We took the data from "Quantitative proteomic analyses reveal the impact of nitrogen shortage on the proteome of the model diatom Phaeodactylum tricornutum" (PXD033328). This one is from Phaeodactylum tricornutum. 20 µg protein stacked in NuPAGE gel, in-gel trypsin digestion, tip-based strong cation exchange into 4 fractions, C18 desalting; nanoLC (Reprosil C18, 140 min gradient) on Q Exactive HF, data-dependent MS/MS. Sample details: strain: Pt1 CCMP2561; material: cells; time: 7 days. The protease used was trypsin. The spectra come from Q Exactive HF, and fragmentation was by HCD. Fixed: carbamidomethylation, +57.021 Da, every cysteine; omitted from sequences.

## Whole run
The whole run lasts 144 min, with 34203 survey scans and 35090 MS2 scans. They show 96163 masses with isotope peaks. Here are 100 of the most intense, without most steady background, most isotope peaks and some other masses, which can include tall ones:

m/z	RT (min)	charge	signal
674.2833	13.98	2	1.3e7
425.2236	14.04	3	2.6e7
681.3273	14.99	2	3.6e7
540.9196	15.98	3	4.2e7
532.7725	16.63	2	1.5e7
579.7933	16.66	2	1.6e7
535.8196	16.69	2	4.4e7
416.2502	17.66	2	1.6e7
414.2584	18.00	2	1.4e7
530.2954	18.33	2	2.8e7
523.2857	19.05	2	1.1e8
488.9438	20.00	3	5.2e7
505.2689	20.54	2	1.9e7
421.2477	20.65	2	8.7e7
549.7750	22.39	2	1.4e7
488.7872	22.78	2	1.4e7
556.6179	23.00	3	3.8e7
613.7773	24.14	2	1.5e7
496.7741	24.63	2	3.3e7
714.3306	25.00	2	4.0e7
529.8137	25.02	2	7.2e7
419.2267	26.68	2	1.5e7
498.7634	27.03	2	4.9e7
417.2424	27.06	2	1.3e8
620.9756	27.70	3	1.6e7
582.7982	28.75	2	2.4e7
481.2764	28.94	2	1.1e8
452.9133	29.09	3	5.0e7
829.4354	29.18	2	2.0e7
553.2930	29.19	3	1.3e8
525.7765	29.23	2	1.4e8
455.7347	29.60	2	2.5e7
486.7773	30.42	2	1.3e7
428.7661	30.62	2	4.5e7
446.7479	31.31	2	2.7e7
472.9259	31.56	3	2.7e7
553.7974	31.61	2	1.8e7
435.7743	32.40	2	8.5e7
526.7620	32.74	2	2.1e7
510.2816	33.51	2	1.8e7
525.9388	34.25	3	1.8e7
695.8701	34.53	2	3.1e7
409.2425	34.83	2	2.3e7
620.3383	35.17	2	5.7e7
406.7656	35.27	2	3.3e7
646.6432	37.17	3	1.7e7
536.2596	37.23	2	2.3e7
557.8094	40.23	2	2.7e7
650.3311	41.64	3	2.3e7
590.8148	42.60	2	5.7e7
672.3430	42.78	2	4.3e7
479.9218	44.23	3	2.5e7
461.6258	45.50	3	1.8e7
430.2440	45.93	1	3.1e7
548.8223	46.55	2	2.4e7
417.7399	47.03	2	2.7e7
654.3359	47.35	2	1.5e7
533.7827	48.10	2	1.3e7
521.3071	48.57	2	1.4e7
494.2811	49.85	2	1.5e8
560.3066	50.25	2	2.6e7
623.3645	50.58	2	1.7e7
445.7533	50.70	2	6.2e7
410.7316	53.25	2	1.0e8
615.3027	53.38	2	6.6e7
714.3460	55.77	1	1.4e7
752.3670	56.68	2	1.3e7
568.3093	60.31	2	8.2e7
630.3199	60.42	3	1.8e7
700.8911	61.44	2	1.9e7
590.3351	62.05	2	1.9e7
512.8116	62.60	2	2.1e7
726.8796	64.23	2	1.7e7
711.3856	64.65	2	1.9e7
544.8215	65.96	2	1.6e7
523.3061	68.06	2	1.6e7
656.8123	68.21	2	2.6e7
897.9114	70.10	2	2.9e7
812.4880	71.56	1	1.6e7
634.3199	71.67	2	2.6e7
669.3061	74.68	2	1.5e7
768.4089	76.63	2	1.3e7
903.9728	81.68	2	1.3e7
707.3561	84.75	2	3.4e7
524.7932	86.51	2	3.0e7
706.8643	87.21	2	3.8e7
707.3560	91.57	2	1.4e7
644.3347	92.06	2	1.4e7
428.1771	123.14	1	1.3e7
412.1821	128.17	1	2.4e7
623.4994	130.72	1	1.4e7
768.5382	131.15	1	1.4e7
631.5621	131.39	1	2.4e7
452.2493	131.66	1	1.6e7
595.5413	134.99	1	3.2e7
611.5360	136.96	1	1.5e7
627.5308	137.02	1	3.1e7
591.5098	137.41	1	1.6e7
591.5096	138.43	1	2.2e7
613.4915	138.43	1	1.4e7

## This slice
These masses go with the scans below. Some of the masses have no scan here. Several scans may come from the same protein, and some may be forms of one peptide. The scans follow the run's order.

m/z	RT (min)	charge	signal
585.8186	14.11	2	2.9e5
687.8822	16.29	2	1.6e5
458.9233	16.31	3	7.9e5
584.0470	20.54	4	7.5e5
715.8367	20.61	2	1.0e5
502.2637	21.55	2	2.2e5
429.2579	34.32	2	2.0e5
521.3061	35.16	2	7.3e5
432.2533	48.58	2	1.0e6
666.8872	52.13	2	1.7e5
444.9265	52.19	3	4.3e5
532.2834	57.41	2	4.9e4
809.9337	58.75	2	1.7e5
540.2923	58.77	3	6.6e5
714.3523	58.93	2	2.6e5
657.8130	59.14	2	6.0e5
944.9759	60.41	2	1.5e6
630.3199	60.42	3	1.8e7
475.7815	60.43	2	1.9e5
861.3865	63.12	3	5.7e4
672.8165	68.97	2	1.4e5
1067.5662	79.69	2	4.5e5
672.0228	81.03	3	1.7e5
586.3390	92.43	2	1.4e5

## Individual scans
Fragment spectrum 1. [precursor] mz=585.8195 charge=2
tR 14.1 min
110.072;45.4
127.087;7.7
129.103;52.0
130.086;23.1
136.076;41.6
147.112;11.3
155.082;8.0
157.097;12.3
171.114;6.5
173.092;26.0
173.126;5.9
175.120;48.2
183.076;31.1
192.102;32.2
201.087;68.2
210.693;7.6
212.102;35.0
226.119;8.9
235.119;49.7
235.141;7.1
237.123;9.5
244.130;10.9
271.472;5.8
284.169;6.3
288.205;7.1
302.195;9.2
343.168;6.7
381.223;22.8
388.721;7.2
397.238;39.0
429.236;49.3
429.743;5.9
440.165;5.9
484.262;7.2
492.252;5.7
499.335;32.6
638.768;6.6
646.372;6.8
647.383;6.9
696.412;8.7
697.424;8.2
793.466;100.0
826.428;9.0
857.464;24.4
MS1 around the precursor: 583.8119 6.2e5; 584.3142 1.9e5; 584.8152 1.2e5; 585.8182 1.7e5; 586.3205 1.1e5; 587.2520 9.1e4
Best candidate: EALPNM[Oxidation]PVKR
Chance of being right: 0.99
Source protein: Large ribosomal subunit protein uL14c (rpl14, A0T0I9)
Fragment assignments:
| m/z | ion |
|---|---|
| 793.466 | y_7-CH4SO |
| 201.087 | b_2 |
| 429.236 | y_7++ |
| 175.120 | y_1 |
| 397.238 | y_7-CH4SO++ |
| 499.335 | y_4 |
| 183.076 | b_2-H2O |
| 173.092 | a_2 |
| 857.464 | y_7 |
| 696.412 | y_6-CH4SO |
| 646.372 | y_5 |

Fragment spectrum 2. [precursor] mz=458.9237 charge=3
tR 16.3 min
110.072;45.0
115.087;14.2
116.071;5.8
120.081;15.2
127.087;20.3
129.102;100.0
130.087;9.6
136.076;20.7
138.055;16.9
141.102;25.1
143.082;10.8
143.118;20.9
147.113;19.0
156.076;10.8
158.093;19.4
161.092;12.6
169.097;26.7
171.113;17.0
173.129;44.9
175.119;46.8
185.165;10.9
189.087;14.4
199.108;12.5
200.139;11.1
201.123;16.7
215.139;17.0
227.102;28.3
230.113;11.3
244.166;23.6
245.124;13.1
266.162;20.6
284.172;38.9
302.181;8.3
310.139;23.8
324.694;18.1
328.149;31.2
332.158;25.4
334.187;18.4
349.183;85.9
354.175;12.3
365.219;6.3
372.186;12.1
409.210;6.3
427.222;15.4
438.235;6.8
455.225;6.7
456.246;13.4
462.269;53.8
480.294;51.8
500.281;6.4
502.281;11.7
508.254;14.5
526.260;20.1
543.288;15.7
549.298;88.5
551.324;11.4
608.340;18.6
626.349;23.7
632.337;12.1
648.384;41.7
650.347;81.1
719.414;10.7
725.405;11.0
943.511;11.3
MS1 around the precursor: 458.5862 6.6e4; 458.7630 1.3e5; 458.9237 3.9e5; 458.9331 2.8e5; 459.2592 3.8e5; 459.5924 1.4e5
Best candidate: VAKPETVTSISSR
Chance of being right: 0.99
Source protein: TNase-like domain-containing protein (PHATRDRAFT_50440, B7GE46)
Fragment assignments:
| m/z | ion |
|---|---|
| 549.298 | y_5 |
| 349.183 | y_3 |
| 650.347 | y_6 |
| 462.269 | y_4 |
| 175.119 | y_1 |
| 328.149 | internal PET |
| 332.158 | y_3-NH3 |
| 141.102 | b_3-H2O++ |
| 310.139 | internal PET-H2O |
| 626.349 | b_6 |
| 143.118 | a_2 |
| 158.093 | y_1-NH3 |
| 608.340 | b_6-H2O |
| 171.113 | b_2 |
| 427.222 | internal PETV |
| 456.246 | internal KPET |
| 245.124 | y_2-NH3 |
| 632.337 | y_6-H2O |

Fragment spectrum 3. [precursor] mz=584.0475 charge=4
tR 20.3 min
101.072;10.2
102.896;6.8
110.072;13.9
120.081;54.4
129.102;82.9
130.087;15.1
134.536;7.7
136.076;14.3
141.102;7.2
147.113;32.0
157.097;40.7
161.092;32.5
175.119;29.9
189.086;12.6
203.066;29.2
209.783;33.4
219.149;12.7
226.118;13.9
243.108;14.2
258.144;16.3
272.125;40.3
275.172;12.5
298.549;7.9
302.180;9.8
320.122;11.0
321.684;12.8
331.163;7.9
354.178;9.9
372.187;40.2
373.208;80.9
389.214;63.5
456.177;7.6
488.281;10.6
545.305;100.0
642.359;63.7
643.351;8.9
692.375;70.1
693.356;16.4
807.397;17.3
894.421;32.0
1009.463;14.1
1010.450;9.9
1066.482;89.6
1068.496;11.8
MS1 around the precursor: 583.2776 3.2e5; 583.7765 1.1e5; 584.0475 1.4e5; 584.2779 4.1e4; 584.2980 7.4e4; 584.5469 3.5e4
Best candidate: KNAPFAMATVDPDFSVRPNQK
Chance of being right: 0.90
Source protein: MHD domain-containing protein (PTTT1_LOCUS26029, A0A8J9S881)
Fragment assignments:
| m/z | ion |
|---|---|
| 129.102 | y_1-H2O |
| 642.359 | y_5 |
| 389.214 | y_3 |
| 120.081 | immonium F |
| 372.187 | y_3-NH3 |
| 147.113 | y_1 |
| 258.144 | y_2-NH3 |
| 130.087 | y_1-NH3 |
| 226.118 | b_2-NH3 |
| 321.684 | y_5++ |
| 275.172 | y_2 |
| 488.281 | y_8++ |
| 101.072 | immonium Q |

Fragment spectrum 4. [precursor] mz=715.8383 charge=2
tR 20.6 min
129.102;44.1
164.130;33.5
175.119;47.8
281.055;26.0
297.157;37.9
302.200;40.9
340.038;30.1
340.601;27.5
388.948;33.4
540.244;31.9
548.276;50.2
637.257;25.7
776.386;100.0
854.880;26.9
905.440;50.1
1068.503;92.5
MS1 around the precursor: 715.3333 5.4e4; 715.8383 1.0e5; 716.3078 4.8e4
Best candidate: LTM[Oxidation]YEEVSSQAR isolated at M+1
Chance of being right: 0.90
Source protein: MHD domain-containing protein (PTTT1_LOCUS26029, A0A8J9S881)
Fragment assignments:
| m/z | ion |
|---|---|
| 776.386 | y_7 |
| 1068.503 | y_9 |
| 548.276 | y_5 |
| 905.440 | y_8 |
| 175.119 | y_1 |

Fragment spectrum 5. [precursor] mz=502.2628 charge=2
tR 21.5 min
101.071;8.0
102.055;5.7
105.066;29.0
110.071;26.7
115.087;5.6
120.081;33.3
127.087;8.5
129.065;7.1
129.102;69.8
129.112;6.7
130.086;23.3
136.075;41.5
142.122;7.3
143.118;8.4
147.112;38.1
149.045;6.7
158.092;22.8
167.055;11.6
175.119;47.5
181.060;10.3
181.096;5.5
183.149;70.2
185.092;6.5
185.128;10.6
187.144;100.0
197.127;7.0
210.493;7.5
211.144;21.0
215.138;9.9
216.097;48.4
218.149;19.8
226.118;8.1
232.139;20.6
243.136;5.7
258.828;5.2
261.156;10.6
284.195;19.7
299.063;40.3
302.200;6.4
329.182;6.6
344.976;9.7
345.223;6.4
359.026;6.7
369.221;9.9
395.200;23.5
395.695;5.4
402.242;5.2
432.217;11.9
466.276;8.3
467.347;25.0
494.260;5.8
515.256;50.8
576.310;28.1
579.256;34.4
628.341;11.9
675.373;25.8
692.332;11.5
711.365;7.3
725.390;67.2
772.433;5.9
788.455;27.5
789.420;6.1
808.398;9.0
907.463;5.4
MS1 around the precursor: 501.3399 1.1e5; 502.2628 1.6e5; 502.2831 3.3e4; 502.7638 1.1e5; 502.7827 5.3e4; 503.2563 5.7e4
Best candidate: TIPIM[Oxidation]AEGR
Chance of being right: 0.70
Source protein: phosphoribosylformylglycinamidine synthase (PHATRDRAFT_17772, B7FQE5), if the peptide is right
Fragment assignments:
| m/z | ion |
|---|---|
| 187.144 | a_2 |
| 725.390 | y_7-CH4SO |
| 515.256 | y_5-CH4SO |
| 175.119 | y_1 |
| 579.256 | y_5 |
| 395.200 | y_7++ |
| 158.092 | y_1-NH3 |
| 232.139 | y_2 |
| 284.195 | a_3 |
| 432.217 | y_4 |
| 628.341 | y_6-CH4SO |
| 692.332 | y_6 |
| 215.138 | b_2 |
| 197.127 | b_2-H2O |
| 129.112 | immonium R |
| 102.055 | immonium E |

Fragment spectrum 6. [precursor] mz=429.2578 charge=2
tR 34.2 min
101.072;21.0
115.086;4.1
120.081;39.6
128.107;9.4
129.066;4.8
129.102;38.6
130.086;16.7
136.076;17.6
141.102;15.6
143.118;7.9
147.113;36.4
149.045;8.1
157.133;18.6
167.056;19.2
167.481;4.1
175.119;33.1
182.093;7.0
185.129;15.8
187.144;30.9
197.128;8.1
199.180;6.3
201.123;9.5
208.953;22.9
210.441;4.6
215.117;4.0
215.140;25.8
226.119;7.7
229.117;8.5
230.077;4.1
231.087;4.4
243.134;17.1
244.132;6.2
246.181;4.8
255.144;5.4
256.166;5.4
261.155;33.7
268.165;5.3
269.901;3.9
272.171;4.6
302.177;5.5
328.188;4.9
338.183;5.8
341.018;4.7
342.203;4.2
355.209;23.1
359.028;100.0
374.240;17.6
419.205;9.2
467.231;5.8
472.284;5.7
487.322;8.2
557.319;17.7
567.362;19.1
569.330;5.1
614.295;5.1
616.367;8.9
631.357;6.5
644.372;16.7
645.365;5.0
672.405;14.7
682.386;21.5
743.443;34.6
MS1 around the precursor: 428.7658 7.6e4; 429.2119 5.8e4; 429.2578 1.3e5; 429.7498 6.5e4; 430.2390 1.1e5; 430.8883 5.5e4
Best candidate: GALEIINK
Chance of being right: 0.99
Source protein: phosphoribosylformylglycinamidine synthase (PHATRDRAFT_17772, B7FQE5)
Fragment assignments:
| m/z | ion |
|---|---|
| 129.102 | y_1-H2O |
| 147.113 | y_1 |
| 261.155 | y_2 |
| 101.072 | a_2 |
| 374.240 | y_3 |
| 130.086 | y_1-NH3 |
| 616.367 | y_5 |
| 487.322 | y_4 |
| 244.132 | y_2-NH3 |
| 129.066 | b_2 |

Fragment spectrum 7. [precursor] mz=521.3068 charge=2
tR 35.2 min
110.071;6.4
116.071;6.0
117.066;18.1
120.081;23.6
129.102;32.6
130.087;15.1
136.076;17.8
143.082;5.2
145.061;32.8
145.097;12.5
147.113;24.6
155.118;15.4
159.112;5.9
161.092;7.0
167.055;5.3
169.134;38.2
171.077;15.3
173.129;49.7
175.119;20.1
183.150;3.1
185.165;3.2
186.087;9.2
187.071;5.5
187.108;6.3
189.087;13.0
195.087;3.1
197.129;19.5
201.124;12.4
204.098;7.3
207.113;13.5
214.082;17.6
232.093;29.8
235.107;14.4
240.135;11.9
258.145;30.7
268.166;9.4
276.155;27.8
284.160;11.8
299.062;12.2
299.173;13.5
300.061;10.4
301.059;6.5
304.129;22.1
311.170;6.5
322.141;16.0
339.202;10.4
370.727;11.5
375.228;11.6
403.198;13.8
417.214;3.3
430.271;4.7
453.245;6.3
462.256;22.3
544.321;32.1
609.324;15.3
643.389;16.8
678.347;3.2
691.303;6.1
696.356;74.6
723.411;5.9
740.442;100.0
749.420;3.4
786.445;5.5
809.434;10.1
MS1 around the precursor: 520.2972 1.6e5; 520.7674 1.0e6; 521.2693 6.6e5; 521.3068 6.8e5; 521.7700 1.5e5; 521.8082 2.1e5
Best candidate: STIPVNAALR
Chance of being right: 0.99
Source protein: Uncharacterized protein (PTTT1_LOCUS19790, A0A8J9SUT4)
Fragment assignments:
| m/z | ion |
|---|---|
| 740.442 | y_7 |
| 544.321 | y_5 |
| 175.119 | y_1 |
| 643.389 | y_6 |
| 171.077 | b_2-H2O |
| 189.087 | b_2 |
| 284.160 | b_3-H2O |
| 370.727 | y_7++ |
| 161.092 | a_2 |
| 311.170 | internal PVN |
| 453.245 | internal PVNAA |
| 723.411 | y_7-NH3 |
Likely co-fragmented peptide: SGSISFSVEK [z=2] - b_2 145.061, y_1 147.113, b_3 232.093, y_2 276.155, y_4 462.256, y_5 609.324, y_6 696.356

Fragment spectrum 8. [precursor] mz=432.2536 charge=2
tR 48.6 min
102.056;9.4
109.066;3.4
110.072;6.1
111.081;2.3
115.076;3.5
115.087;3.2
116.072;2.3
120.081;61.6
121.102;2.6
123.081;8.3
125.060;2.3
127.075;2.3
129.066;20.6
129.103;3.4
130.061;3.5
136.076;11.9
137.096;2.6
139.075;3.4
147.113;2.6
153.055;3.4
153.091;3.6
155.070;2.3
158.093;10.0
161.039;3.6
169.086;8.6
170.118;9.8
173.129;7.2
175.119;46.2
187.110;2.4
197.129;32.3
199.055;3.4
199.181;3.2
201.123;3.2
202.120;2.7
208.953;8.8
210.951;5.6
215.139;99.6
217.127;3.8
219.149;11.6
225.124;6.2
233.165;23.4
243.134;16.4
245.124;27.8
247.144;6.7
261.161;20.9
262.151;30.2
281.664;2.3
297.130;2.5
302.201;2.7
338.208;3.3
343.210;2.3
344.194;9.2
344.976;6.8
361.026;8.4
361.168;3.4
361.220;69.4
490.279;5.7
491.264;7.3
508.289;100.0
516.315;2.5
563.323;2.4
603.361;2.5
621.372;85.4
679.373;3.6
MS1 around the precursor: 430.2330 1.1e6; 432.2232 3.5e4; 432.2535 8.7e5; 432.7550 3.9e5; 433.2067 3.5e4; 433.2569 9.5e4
Best candidate: EILFVSR
Chance of being right: 0.99
Source protein: glucose-6-phosphate 1-epimerase (PTTT1_LOCUS30700, A0A8J9S988)
Fragment assignments:
| m/z | ion |
|---|---|
| 508.289 | y_4 |
| 215.139 | a_2 |
| 621.372 | y_5 |
| 361.220 | y_3 |
| 120.081 | immonium F |
| 175.119 | y_1 |
| 262.151 | y_2 |
| 245.124 | y_2-NH3 |
| 233.165 | internal LF-CO |
| 261.161 | internal LF |
| 243.134 | b_2 |
| 219.149 | internal FV-CO |
| 158.093 | y_1-NH3 |
| 102.056 | a_1 |
| 344.194 | y_3-NH3 |
| 491.264 | y_4-NH3 |
| 247.144 | internal FV |
| 225.124 | b_2-H2O |
| 490.279 | y_4-H2O |
| 338.208 | b_3-H2O |
| 603.361 | y_5-H2O |
| 343.210 | y_3-H2O |

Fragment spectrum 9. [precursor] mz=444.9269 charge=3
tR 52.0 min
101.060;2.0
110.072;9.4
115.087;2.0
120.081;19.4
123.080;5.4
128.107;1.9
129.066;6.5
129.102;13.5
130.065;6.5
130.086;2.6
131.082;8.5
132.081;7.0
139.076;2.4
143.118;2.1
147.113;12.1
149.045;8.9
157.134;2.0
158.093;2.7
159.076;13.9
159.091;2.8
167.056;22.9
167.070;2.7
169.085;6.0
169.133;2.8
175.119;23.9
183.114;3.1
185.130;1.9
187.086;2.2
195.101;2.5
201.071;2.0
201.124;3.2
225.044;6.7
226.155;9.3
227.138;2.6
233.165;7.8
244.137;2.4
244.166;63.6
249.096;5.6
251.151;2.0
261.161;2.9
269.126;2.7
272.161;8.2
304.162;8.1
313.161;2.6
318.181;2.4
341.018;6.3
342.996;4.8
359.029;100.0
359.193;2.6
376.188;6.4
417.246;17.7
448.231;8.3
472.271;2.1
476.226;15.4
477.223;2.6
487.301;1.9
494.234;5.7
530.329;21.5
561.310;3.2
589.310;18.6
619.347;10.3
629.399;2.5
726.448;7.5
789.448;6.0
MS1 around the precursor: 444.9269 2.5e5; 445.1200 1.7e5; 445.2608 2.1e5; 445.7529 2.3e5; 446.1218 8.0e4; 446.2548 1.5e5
Best candidate: EVQHLPVLLER
Chance of being right: 0.99
Source protein: MHD domain-containing protein (PTTT1_LOCUS26029, A0A8J9S881)
Fragment assignments:
| m/z | ion |
|---|---|
| 175.119 | y_1 |
| 530.329 | y_4 |
| 589.310 | b_5-H2O |
| 417.246 | y_3 |
| 476.226 | b_4-H2O |
| 110.072 | immonium H |
| 304.162 | y_2 |
| 726.448 | y_6 |
| 494.234 | b_4 |
| 201.124 | a_2 |
| 158.093 | y_1-NH3 |
| 629.399 | y_5 |

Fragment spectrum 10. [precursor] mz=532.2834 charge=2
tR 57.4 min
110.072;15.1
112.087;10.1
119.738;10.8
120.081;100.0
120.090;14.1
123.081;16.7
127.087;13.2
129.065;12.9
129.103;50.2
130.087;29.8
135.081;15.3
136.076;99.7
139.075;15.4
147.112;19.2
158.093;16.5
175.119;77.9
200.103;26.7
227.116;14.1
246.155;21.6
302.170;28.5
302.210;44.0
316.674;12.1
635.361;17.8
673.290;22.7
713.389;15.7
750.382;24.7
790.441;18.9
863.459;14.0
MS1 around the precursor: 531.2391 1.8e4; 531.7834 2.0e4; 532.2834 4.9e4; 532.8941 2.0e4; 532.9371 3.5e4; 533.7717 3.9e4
Best candidate: AQIDLFEAR isolated at M+1
Chance of being right: 0.99
Source protein: Uncharacterized protein (PTTT1_LOCUS19790, A0A8J9SUT4)
Fragment assignments:
| m/z | ion |
|---|---|
| 120.081 | immonium F |
| 175.119 | y_1 |
| 200.103 | b_2 |
| 750.382 | y_6 |
| 246.155 | y_2 |
| 635.361 | y_5 |
| 158.093 | y_1-NH3 |
| 863.459 | y_7 |
| 112.087 | immonium R-NH3 |

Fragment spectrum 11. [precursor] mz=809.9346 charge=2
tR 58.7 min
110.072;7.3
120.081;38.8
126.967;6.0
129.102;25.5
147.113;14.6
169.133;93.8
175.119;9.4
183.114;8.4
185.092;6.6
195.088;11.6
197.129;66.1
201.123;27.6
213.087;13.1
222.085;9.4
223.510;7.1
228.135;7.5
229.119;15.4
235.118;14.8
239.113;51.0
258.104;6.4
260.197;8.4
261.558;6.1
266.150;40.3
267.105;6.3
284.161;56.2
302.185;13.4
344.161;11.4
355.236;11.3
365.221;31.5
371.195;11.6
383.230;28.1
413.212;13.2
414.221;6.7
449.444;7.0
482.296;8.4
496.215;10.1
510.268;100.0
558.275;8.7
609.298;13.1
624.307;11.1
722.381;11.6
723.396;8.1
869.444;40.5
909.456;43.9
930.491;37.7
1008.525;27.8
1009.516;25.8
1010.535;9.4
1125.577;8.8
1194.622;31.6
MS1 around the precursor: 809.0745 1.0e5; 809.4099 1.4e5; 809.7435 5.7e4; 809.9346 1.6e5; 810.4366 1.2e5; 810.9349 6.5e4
Best candidate: EVPVSVVVWNPHEK
Chance of being right: 0.99
Source protein: glucose-6-phosphate 1-epimerase (PTTT1_LOCUS30700, A0A8J9S988)
Fragment assignments:
| m/z | ion |
|---|---|
| 510.268 | y_4 |
| 284.161 | internal PVS |
| 909.456 | y_7 |
| 266.150 | internal PVS-H2O |
| 1194.622 | y_10 |
| 383.230 | internal VPVS |
| 1008.525 | y_8 |
| 201.123 | a_2 |
| 129.102 | y_1-H2O |
| 229.119 | b_2 |
| 147.113 | y_1 |
| 413.212 | y_3 |
| 624.307 | y_5 |
| 482.296 | internal PVSVV |
| 110.072 | immonium H |

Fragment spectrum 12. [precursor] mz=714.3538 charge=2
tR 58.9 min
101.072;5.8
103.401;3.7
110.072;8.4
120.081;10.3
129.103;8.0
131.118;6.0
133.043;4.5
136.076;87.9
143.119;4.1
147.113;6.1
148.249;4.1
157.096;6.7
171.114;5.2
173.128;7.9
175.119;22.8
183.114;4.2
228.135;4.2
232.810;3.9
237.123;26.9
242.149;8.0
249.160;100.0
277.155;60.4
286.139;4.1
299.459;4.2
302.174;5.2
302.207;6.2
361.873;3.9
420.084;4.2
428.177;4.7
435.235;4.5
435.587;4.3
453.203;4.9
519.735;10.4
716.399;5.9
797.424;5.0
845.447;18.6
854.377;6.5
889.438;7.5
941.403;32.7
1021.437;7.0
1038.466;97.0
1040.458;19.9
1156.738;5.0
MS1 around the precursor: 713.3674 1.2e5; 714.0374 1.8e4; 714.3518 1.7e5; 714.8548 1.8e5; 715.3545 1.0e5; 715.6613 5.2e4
Best candidate: LYIPSENCYIR
Chance of being right: 0.99
Source protein: TNase-like domain-containing protein (PHATRDRAFT_50440, B7GE46)
Fragment assignments:
| m/z | ion |
|---|---|
| 249.160 | a_2 |
| 1038.466 | y_8 |
| 136.076 | immonium Y |
| 277.155 | b_2 |
| 941.403 | y_7 |
| 175.119 | y_1 |
| 519.735 | y_8++ |
| 1021.437 | y_8-NH3 |
| 854.377 | y_6 |
| 428.177 | internal PSEN |
| 133.043 | immonium C(cam) |

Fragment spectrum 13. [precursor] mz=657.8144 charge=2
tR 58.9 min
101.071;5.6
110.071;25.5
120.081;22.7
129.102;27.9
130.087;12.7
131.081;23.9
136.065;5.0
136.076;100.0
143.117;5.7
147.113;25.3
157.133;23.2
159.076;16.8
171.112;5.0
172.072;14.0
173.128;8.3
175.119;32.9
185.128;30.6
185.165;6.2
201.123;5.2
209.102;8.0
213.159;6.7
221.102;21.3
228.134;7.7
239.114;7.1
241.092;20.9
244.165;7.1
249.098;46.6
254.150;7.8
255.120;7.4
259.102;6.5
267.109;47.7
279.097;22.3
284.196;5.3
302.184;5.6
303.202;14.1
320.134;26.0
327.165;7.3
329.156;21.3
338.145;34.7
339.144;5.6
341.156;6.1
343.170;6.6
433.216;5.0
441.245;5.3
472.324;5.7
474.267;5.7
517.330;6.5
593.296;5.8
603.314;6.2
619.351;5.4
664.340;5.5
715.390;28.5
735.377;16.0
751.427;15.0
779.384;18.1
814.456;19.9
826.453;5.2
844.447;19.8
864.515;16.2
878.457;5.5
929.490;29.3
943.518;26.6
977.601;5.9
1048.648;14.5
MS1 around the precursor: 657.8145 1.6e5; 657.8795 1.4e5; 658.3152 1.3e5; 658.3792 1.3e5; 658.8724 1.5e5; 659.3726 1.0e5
Best candidate: SAYDVCM[Oxidation]ALLR
Chance of being right: 0.99
Source protein: Uncharacterized protein (PHATRDRAFT_32071, B7FQ47)
Fragment assignments:
| m/z | ion |
|---|---|
| 136.076 | immonium Y |
| 175.119 | y_1 |
| 929.490 | y_8-CH4SO |
| 715.390 | y_6-CH4SO |
| 131.081 | a_2 |
| 814.456 | y_7-CH4SO |
| 779.384 | y_6 |
| 159.076 | b_2 |
| 472.324 | y_4 |
| 878.457 | y_7 |
| 619.351 | y_5 |

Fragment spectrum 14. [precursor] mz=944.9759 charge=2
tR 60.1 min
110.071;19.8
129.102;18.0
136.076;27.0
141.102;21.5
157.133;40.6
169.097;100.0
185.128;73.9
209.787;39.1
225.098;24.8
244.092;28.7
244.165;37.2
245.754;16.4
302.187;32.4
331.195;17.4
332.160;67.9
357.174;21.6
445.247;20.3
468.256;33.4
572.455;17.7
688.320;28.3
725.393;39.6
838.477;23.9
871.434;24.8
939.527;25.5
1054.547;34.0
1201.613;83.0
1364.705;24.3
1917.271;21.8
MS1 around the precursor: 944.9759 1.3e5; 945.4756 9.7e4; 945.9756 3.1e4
Best candidate: LAGDPAYFDTLGTVHSPK
Chance of being right: 0.99
Source protein: Carbonic anhydrase (ptca2, Q5W8G5)
Fragment assignments:
| m/z | ion |
|---|---|
| 169.097 | internal PA |
| 1201.613 | y_11 |
| 185.128 | b_2 |
| 332.160 | internal PAY |
| 157.133 | a_2 |
| 725.393 | y_7 |
| 244.165 | y_2 |
| 1054.547 | y_10 |
| 468.256 | y_4 |
| 244.092 | internal AGD |
| 688.320 | b_7 |
| 136.076 | immonium Y |
| 939.527 | y_9 |
| 225.098 | internal HS |
| 1364.705 | y_12 |
| 838.477 | y_8 |
| 357.174 | b_4 |
| 141.102 | internal PA-CO |
| 110.071 | immonium H |
| 129.102 | y_1-H2O |
| 331.195 | y_3 |

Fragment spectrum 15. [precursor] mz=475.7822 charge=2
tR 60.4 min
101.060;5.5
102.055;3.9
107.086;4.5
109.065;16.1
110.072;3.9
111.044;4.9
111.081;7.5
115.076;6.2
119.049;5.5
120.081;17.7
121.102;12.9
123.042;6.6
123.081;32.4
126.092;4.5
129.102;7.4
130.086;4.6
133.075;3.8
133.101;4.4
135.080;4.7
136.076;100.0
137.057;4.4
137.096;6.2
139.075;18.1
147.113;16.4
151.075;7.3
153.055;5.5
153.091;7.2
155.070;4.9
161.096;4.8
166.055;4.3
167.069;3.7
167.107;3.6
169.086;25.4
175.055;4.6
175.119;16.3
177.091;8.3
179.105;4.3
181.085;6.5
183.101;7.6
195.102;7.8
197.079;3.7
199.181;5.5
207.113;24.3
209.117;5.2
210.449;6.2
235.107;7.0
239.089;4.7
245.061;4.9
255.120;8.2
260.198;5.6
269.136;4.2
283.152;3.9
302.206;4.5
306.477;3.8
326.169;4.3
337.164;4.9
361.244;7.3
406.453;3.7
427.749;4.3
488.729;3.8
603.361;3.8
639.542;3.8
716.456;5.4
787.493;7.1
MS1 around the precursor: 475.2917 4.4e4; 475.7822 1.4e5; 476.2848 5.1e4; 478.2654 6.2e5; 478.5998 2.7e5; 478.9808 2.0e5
Best candidate: YALLETLK
Chance of being right: 0.99
Source protein: Phycoerythrobilin:ferredoxin oxidoreductase (HY2, B7FXQ2)
Fragment assignments:
| m/z | ion |
|---|---|
| 136.076 | immonium Y |
| 207.113 | a_2 |
| 147.113 | y_1 |
| 129.102 | y_1-H2O |
| 361.244 | y_3 |
| 787.493 | y_7 |
| 235.107 | b_2 |
| 260.198 | y_2 |
| 716.456 | y_6 |
| 130.086 | y_1-NH3 |
| 102.055 | immonium E |

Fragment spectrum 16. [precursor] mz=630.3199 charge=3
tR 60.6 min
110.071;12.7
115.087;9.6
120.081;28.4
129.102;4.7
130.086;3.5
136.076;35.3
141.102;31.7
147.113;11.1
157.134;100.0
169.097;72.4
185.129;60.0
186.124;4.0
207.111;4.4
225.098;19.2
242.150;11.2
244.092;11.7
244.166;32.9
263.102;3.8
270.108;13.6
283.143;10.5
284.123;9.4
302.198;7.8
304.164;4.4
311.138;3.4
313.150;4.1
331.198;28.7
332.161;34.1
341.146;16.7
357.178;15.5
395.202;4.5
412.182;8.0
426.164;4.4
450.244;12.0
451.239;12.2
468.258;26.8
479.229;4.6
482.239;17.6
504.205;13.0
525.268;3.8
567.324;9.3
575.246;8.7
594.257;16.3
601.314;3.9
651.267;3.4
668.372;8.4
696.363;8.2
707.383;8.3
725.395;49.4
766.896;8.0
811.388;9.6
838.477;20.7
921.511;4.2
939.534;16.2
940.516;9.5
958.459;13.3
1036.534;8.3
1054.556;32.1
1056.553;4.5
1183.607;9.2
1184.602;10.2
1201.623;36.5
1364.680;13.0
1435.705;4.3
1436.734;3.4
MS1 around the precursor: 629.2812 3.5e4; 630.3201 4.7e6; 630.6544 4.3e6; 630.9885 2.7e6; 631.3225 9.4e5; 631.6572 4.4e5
The same neutral mass as scan 14, in a different charge state. The peaks in common include that scan's y_3, y_4, y_7, y_8, y_9, y_10, y_11 and y_12.
Best candidate: LAGDPAYFDTLGTVHSPK
Chance of being right: 0.99
Source protein: Carbonic anhydrase (ptca2, Q5W8G5)
Fragment assignments:
| m/z | ion |
|---|---|
| 157.134 | a_2 |
| 169.097 | internal PA |
| 185.129 | b_2 |
| 725.395 | y_7 |
| 1201.623 | y_11 |
| 136.076 | immonium Y |
| 332.161 | internal PAY |
| 244.166 | y_2 |
| 1054.556 | y_10 |
| 141.102 | internal PA-CO |
| 331.198 | y_3 |
| 120.081 | immonium F |
| 468.258 | y_4 |
| 838.477 | y_8 |
| 225.098 | internal HS |
| 341.146 | internal AGDP |
| 594.257 | internal PAYFD |
| 939.534 | y_9 |
| 357.178 | b_4 |
| 270.108 | internal GDP |
| 1364.680 | y_12 |
| 110.071 | immonium H |
| 450.244 | y_4-H2O |
| 244.092 | internal AGD |
| 242.150 | b_3 |
| 147.113 | y_1 |
| 283.143 | internal YF-CO |
| 1184.602 | y_11-NH3 |
| 284.123 | internal DPA |
| 567.324 | y_5 |
| 1183.607 | y_11-H2O |
| 668.372 | y_6 |
| 1036.534 | y_10-H2O |
| 707.383 | y_7-H2O |
| 766.896 | y_14++ |
| 129.102 | y_1-H2O |
| 479.229 | internal PAYF |
| 395.202 | internal GTVH |
| 426.164 | internal YFD |
| 921.511 | y_9-H2O |
| 601.314 | y_11++ |
| 525.268 | b_6 |
| 263.102 | internal FD |
| 130.086 | y_1-NH3 |
| 311.138 | internal YF |

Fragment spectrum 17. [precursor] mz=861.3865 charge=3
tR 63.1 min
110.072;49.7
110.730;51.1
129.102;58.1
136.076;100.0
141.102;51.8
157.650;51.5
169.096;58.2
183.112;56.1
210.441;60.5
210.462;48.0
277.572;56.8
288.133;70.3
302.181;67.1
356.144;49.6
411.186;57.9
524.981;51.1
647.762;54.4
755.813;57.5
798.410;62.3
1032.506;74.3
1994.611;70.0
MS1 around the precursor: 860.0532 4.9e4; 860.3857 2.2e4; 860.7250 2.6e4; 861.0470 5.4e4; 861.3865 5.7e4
Best candidate: no peptide assigned

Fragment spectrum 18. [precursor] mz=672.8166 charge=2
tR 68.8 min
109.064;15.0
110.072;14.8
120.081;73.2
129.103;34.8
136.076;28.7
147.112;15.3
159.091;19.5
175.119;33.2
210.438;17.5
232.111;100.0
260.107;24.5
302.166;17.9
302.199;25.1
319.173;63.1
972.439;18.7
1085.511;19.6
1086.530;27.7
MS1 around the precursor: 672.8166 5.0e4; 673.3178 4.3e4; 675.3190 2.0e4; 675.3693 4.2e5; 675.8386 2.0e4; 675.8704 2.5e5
Best candidate: CVIEYVFDGSR
Chance of being right: 0.90
Source protein: TNase-like domain-containing protein (PHATRDRAFT_50440, B7GE46)
Fragment assignments:
| m/z | ion |
|---|---|
| 232.111 | a_2 |
| 120.081 | immonium F |
| 319.173 | y_3 |
| 175.119 | y_1 |
| 136.076 | immonium Y |
| 260.107 | b_2 |
| 1085.511 | y_9 |
| 972.439 | y_8 |

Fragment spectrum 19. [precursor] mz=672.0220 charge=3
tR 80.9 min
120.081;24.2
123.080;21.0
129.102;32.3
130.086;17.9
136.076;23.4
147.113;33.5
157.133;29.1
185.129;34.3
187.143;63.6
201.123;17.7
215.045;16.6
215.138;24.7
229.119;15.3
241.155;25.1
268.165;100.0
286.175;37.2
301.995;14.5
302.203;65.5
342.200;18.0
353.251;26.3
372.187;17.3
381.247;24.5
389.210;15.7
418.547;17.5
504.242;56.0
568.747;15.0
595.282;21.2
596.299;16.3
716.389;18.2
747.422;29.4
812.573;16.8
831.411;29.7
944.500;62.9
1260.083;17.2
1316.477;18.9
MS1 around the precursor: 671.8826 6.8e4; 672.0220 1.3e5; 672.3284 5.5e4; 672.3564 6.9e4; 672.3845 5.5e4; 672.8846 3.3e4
Best candidate: not identified

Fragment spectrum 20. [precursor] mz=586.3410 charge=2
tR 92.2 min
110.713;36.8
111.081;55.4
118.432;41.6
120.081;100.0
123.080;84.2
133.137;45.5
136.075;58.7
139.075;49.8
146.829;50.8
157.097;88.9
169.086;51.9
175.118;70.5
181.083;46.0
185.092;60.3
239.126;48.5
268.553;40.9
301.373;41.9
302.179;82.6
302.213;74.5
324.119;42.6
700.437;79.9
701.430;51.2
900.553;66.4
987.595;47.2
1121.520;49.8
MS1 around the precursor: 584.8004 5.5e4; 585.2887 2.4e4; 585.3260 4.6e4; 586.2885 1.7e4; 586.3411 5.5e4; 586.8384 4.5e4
Best candidate: SPSSILGLLER
Chance of being right: 0.90
Source protein: Uncharacterized protein (PHATRDRAFT_32071, B7FQ47)
Fragment assignments:
| m/z | ion |
|---|---|
| 157.097 | a_2 |
| 700.437 | y_6 |
| 175.118 | y_1 |
| 900.553 | y_8 |
| 185.092 | b_2 |
| 987.595 | y_9 |

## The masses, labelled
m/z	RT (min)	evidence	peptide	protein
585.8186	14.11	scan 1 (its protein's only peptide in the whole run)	EALPNM[Oxidation]PVKR	rpl14 (rests on one peptide)
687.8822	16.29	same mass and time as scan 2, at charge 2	VAKPETVTSISSR	TNase-like domain-containing protein (B7GE46)
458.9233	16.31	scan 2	VAKPETVTSISSR	TNase-like domain-containing protein (B7GE46)
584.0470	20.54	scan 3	KNAPFAMATVDPDFSVRPNQK	MHD domain-containing protein (A0A8J9S881)
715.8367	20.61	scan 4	LTM[Oxidation]YEEVSSQAR isolated at M+1	MHD domain-containing protein (A0A8J9S881)
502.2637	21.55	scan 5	TIPIM[Oxidation]AEGR (uncertain)	phosphoribosylformylglycinamidine synthase (B7FQE5), if the peptide is right
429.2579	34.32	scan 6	GALEIINK	phosphoribosylformylglycinamidine synthase (B7FQE5)
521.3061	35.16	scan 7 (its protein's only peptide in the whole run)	STIPVNAALR	Uncharacterized protein (A0A8J9SUT4) (rests on one peptide)
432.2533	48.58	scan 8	EILFVSR	glucose-6-phosphate 1-epimerase (A0A8J9S988)
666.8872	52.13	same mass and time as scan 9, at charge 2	EVQHLPVLLER	MHD domain-containing protein (A0A8J9S881)
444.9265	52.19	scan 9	EVQHLPVLLER	MHD domain-containing protein (A0A8J9S881)
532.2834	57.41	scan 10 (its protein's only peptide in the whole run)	AQIDLFEAR isolated at M+1	Uncharacterized protein (A0A8J9SUT4) (rests on one peptide)
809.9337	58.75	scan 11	EVPVSVVVWNPHEK	glucose-6-phosphate 1-epimerase (A0A8J9S988)
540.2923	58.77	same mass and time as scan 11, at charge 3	EVPVSVVVWNPHEK	glucose-6-phosphate 1-epimerase (A0A8J9S988)
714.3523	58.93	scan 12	LYIPSENCYIR	TNase-like domain-containing protein (B7GE46)
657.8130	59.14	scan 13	SAYDVCM[Oxidation]ALLR	Uncharacterized protein (B7FQ47)
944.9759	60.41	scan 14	LAGDPAYFDTLGTVHSPK	ptca2
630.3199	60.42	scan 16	LAGDPAYFDTLGTVHSPK	ptca2
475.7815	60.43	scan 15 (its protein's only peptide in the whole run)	YALLETLK	HY2 (rests on one peptide)
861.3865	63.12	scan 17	unknown	-
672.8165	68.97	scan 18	CVIEYVFDGSR	TNase-like domain-containing protein (B7GE46)
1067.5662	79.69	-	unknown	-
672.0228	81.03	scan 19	unknown	-
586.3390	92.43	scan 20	SPSSILGLLER	Uncharacterized protein (B7FQ47)

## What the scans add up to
- Scans 2, 12 and 18: 3 peptides of TNase-like domain-containing protein (PHATRDRAFT_50440, B7GE46). These scans cover residues 233-243, 579-589 and 911-923 of its 965 residues.
- Scans 3, 4 and 9: 3 peptides of MHD domain-containing protein (PTTT1_LOCUS26029, A0A8J9S881). These scans cover residues 114-125, 153-173 and 208-218 of its 311 residues.
- Scans 7 and 10: 2 peptides of Uncharacterized protein (PTTT1_LOCUS19790, A0A8J9SUT4). These scans cover residues 55-64 and 255-263 of its 395 residues.
- Scans 8 and 11: 2 peptides of glucose-6-phosphate 1-epimerase (PTTT1_LOCUS30700, A0A8J9S988). These scans cover residues 36-42 and 245-258 of its 301 residues.
- Scans 13 and 20: 2 peptides of Uncharacterized protein (PHATRDRAFT_32071, B7FQ47). These scans cover residues 131-141 and 156-166 of its 299 residues.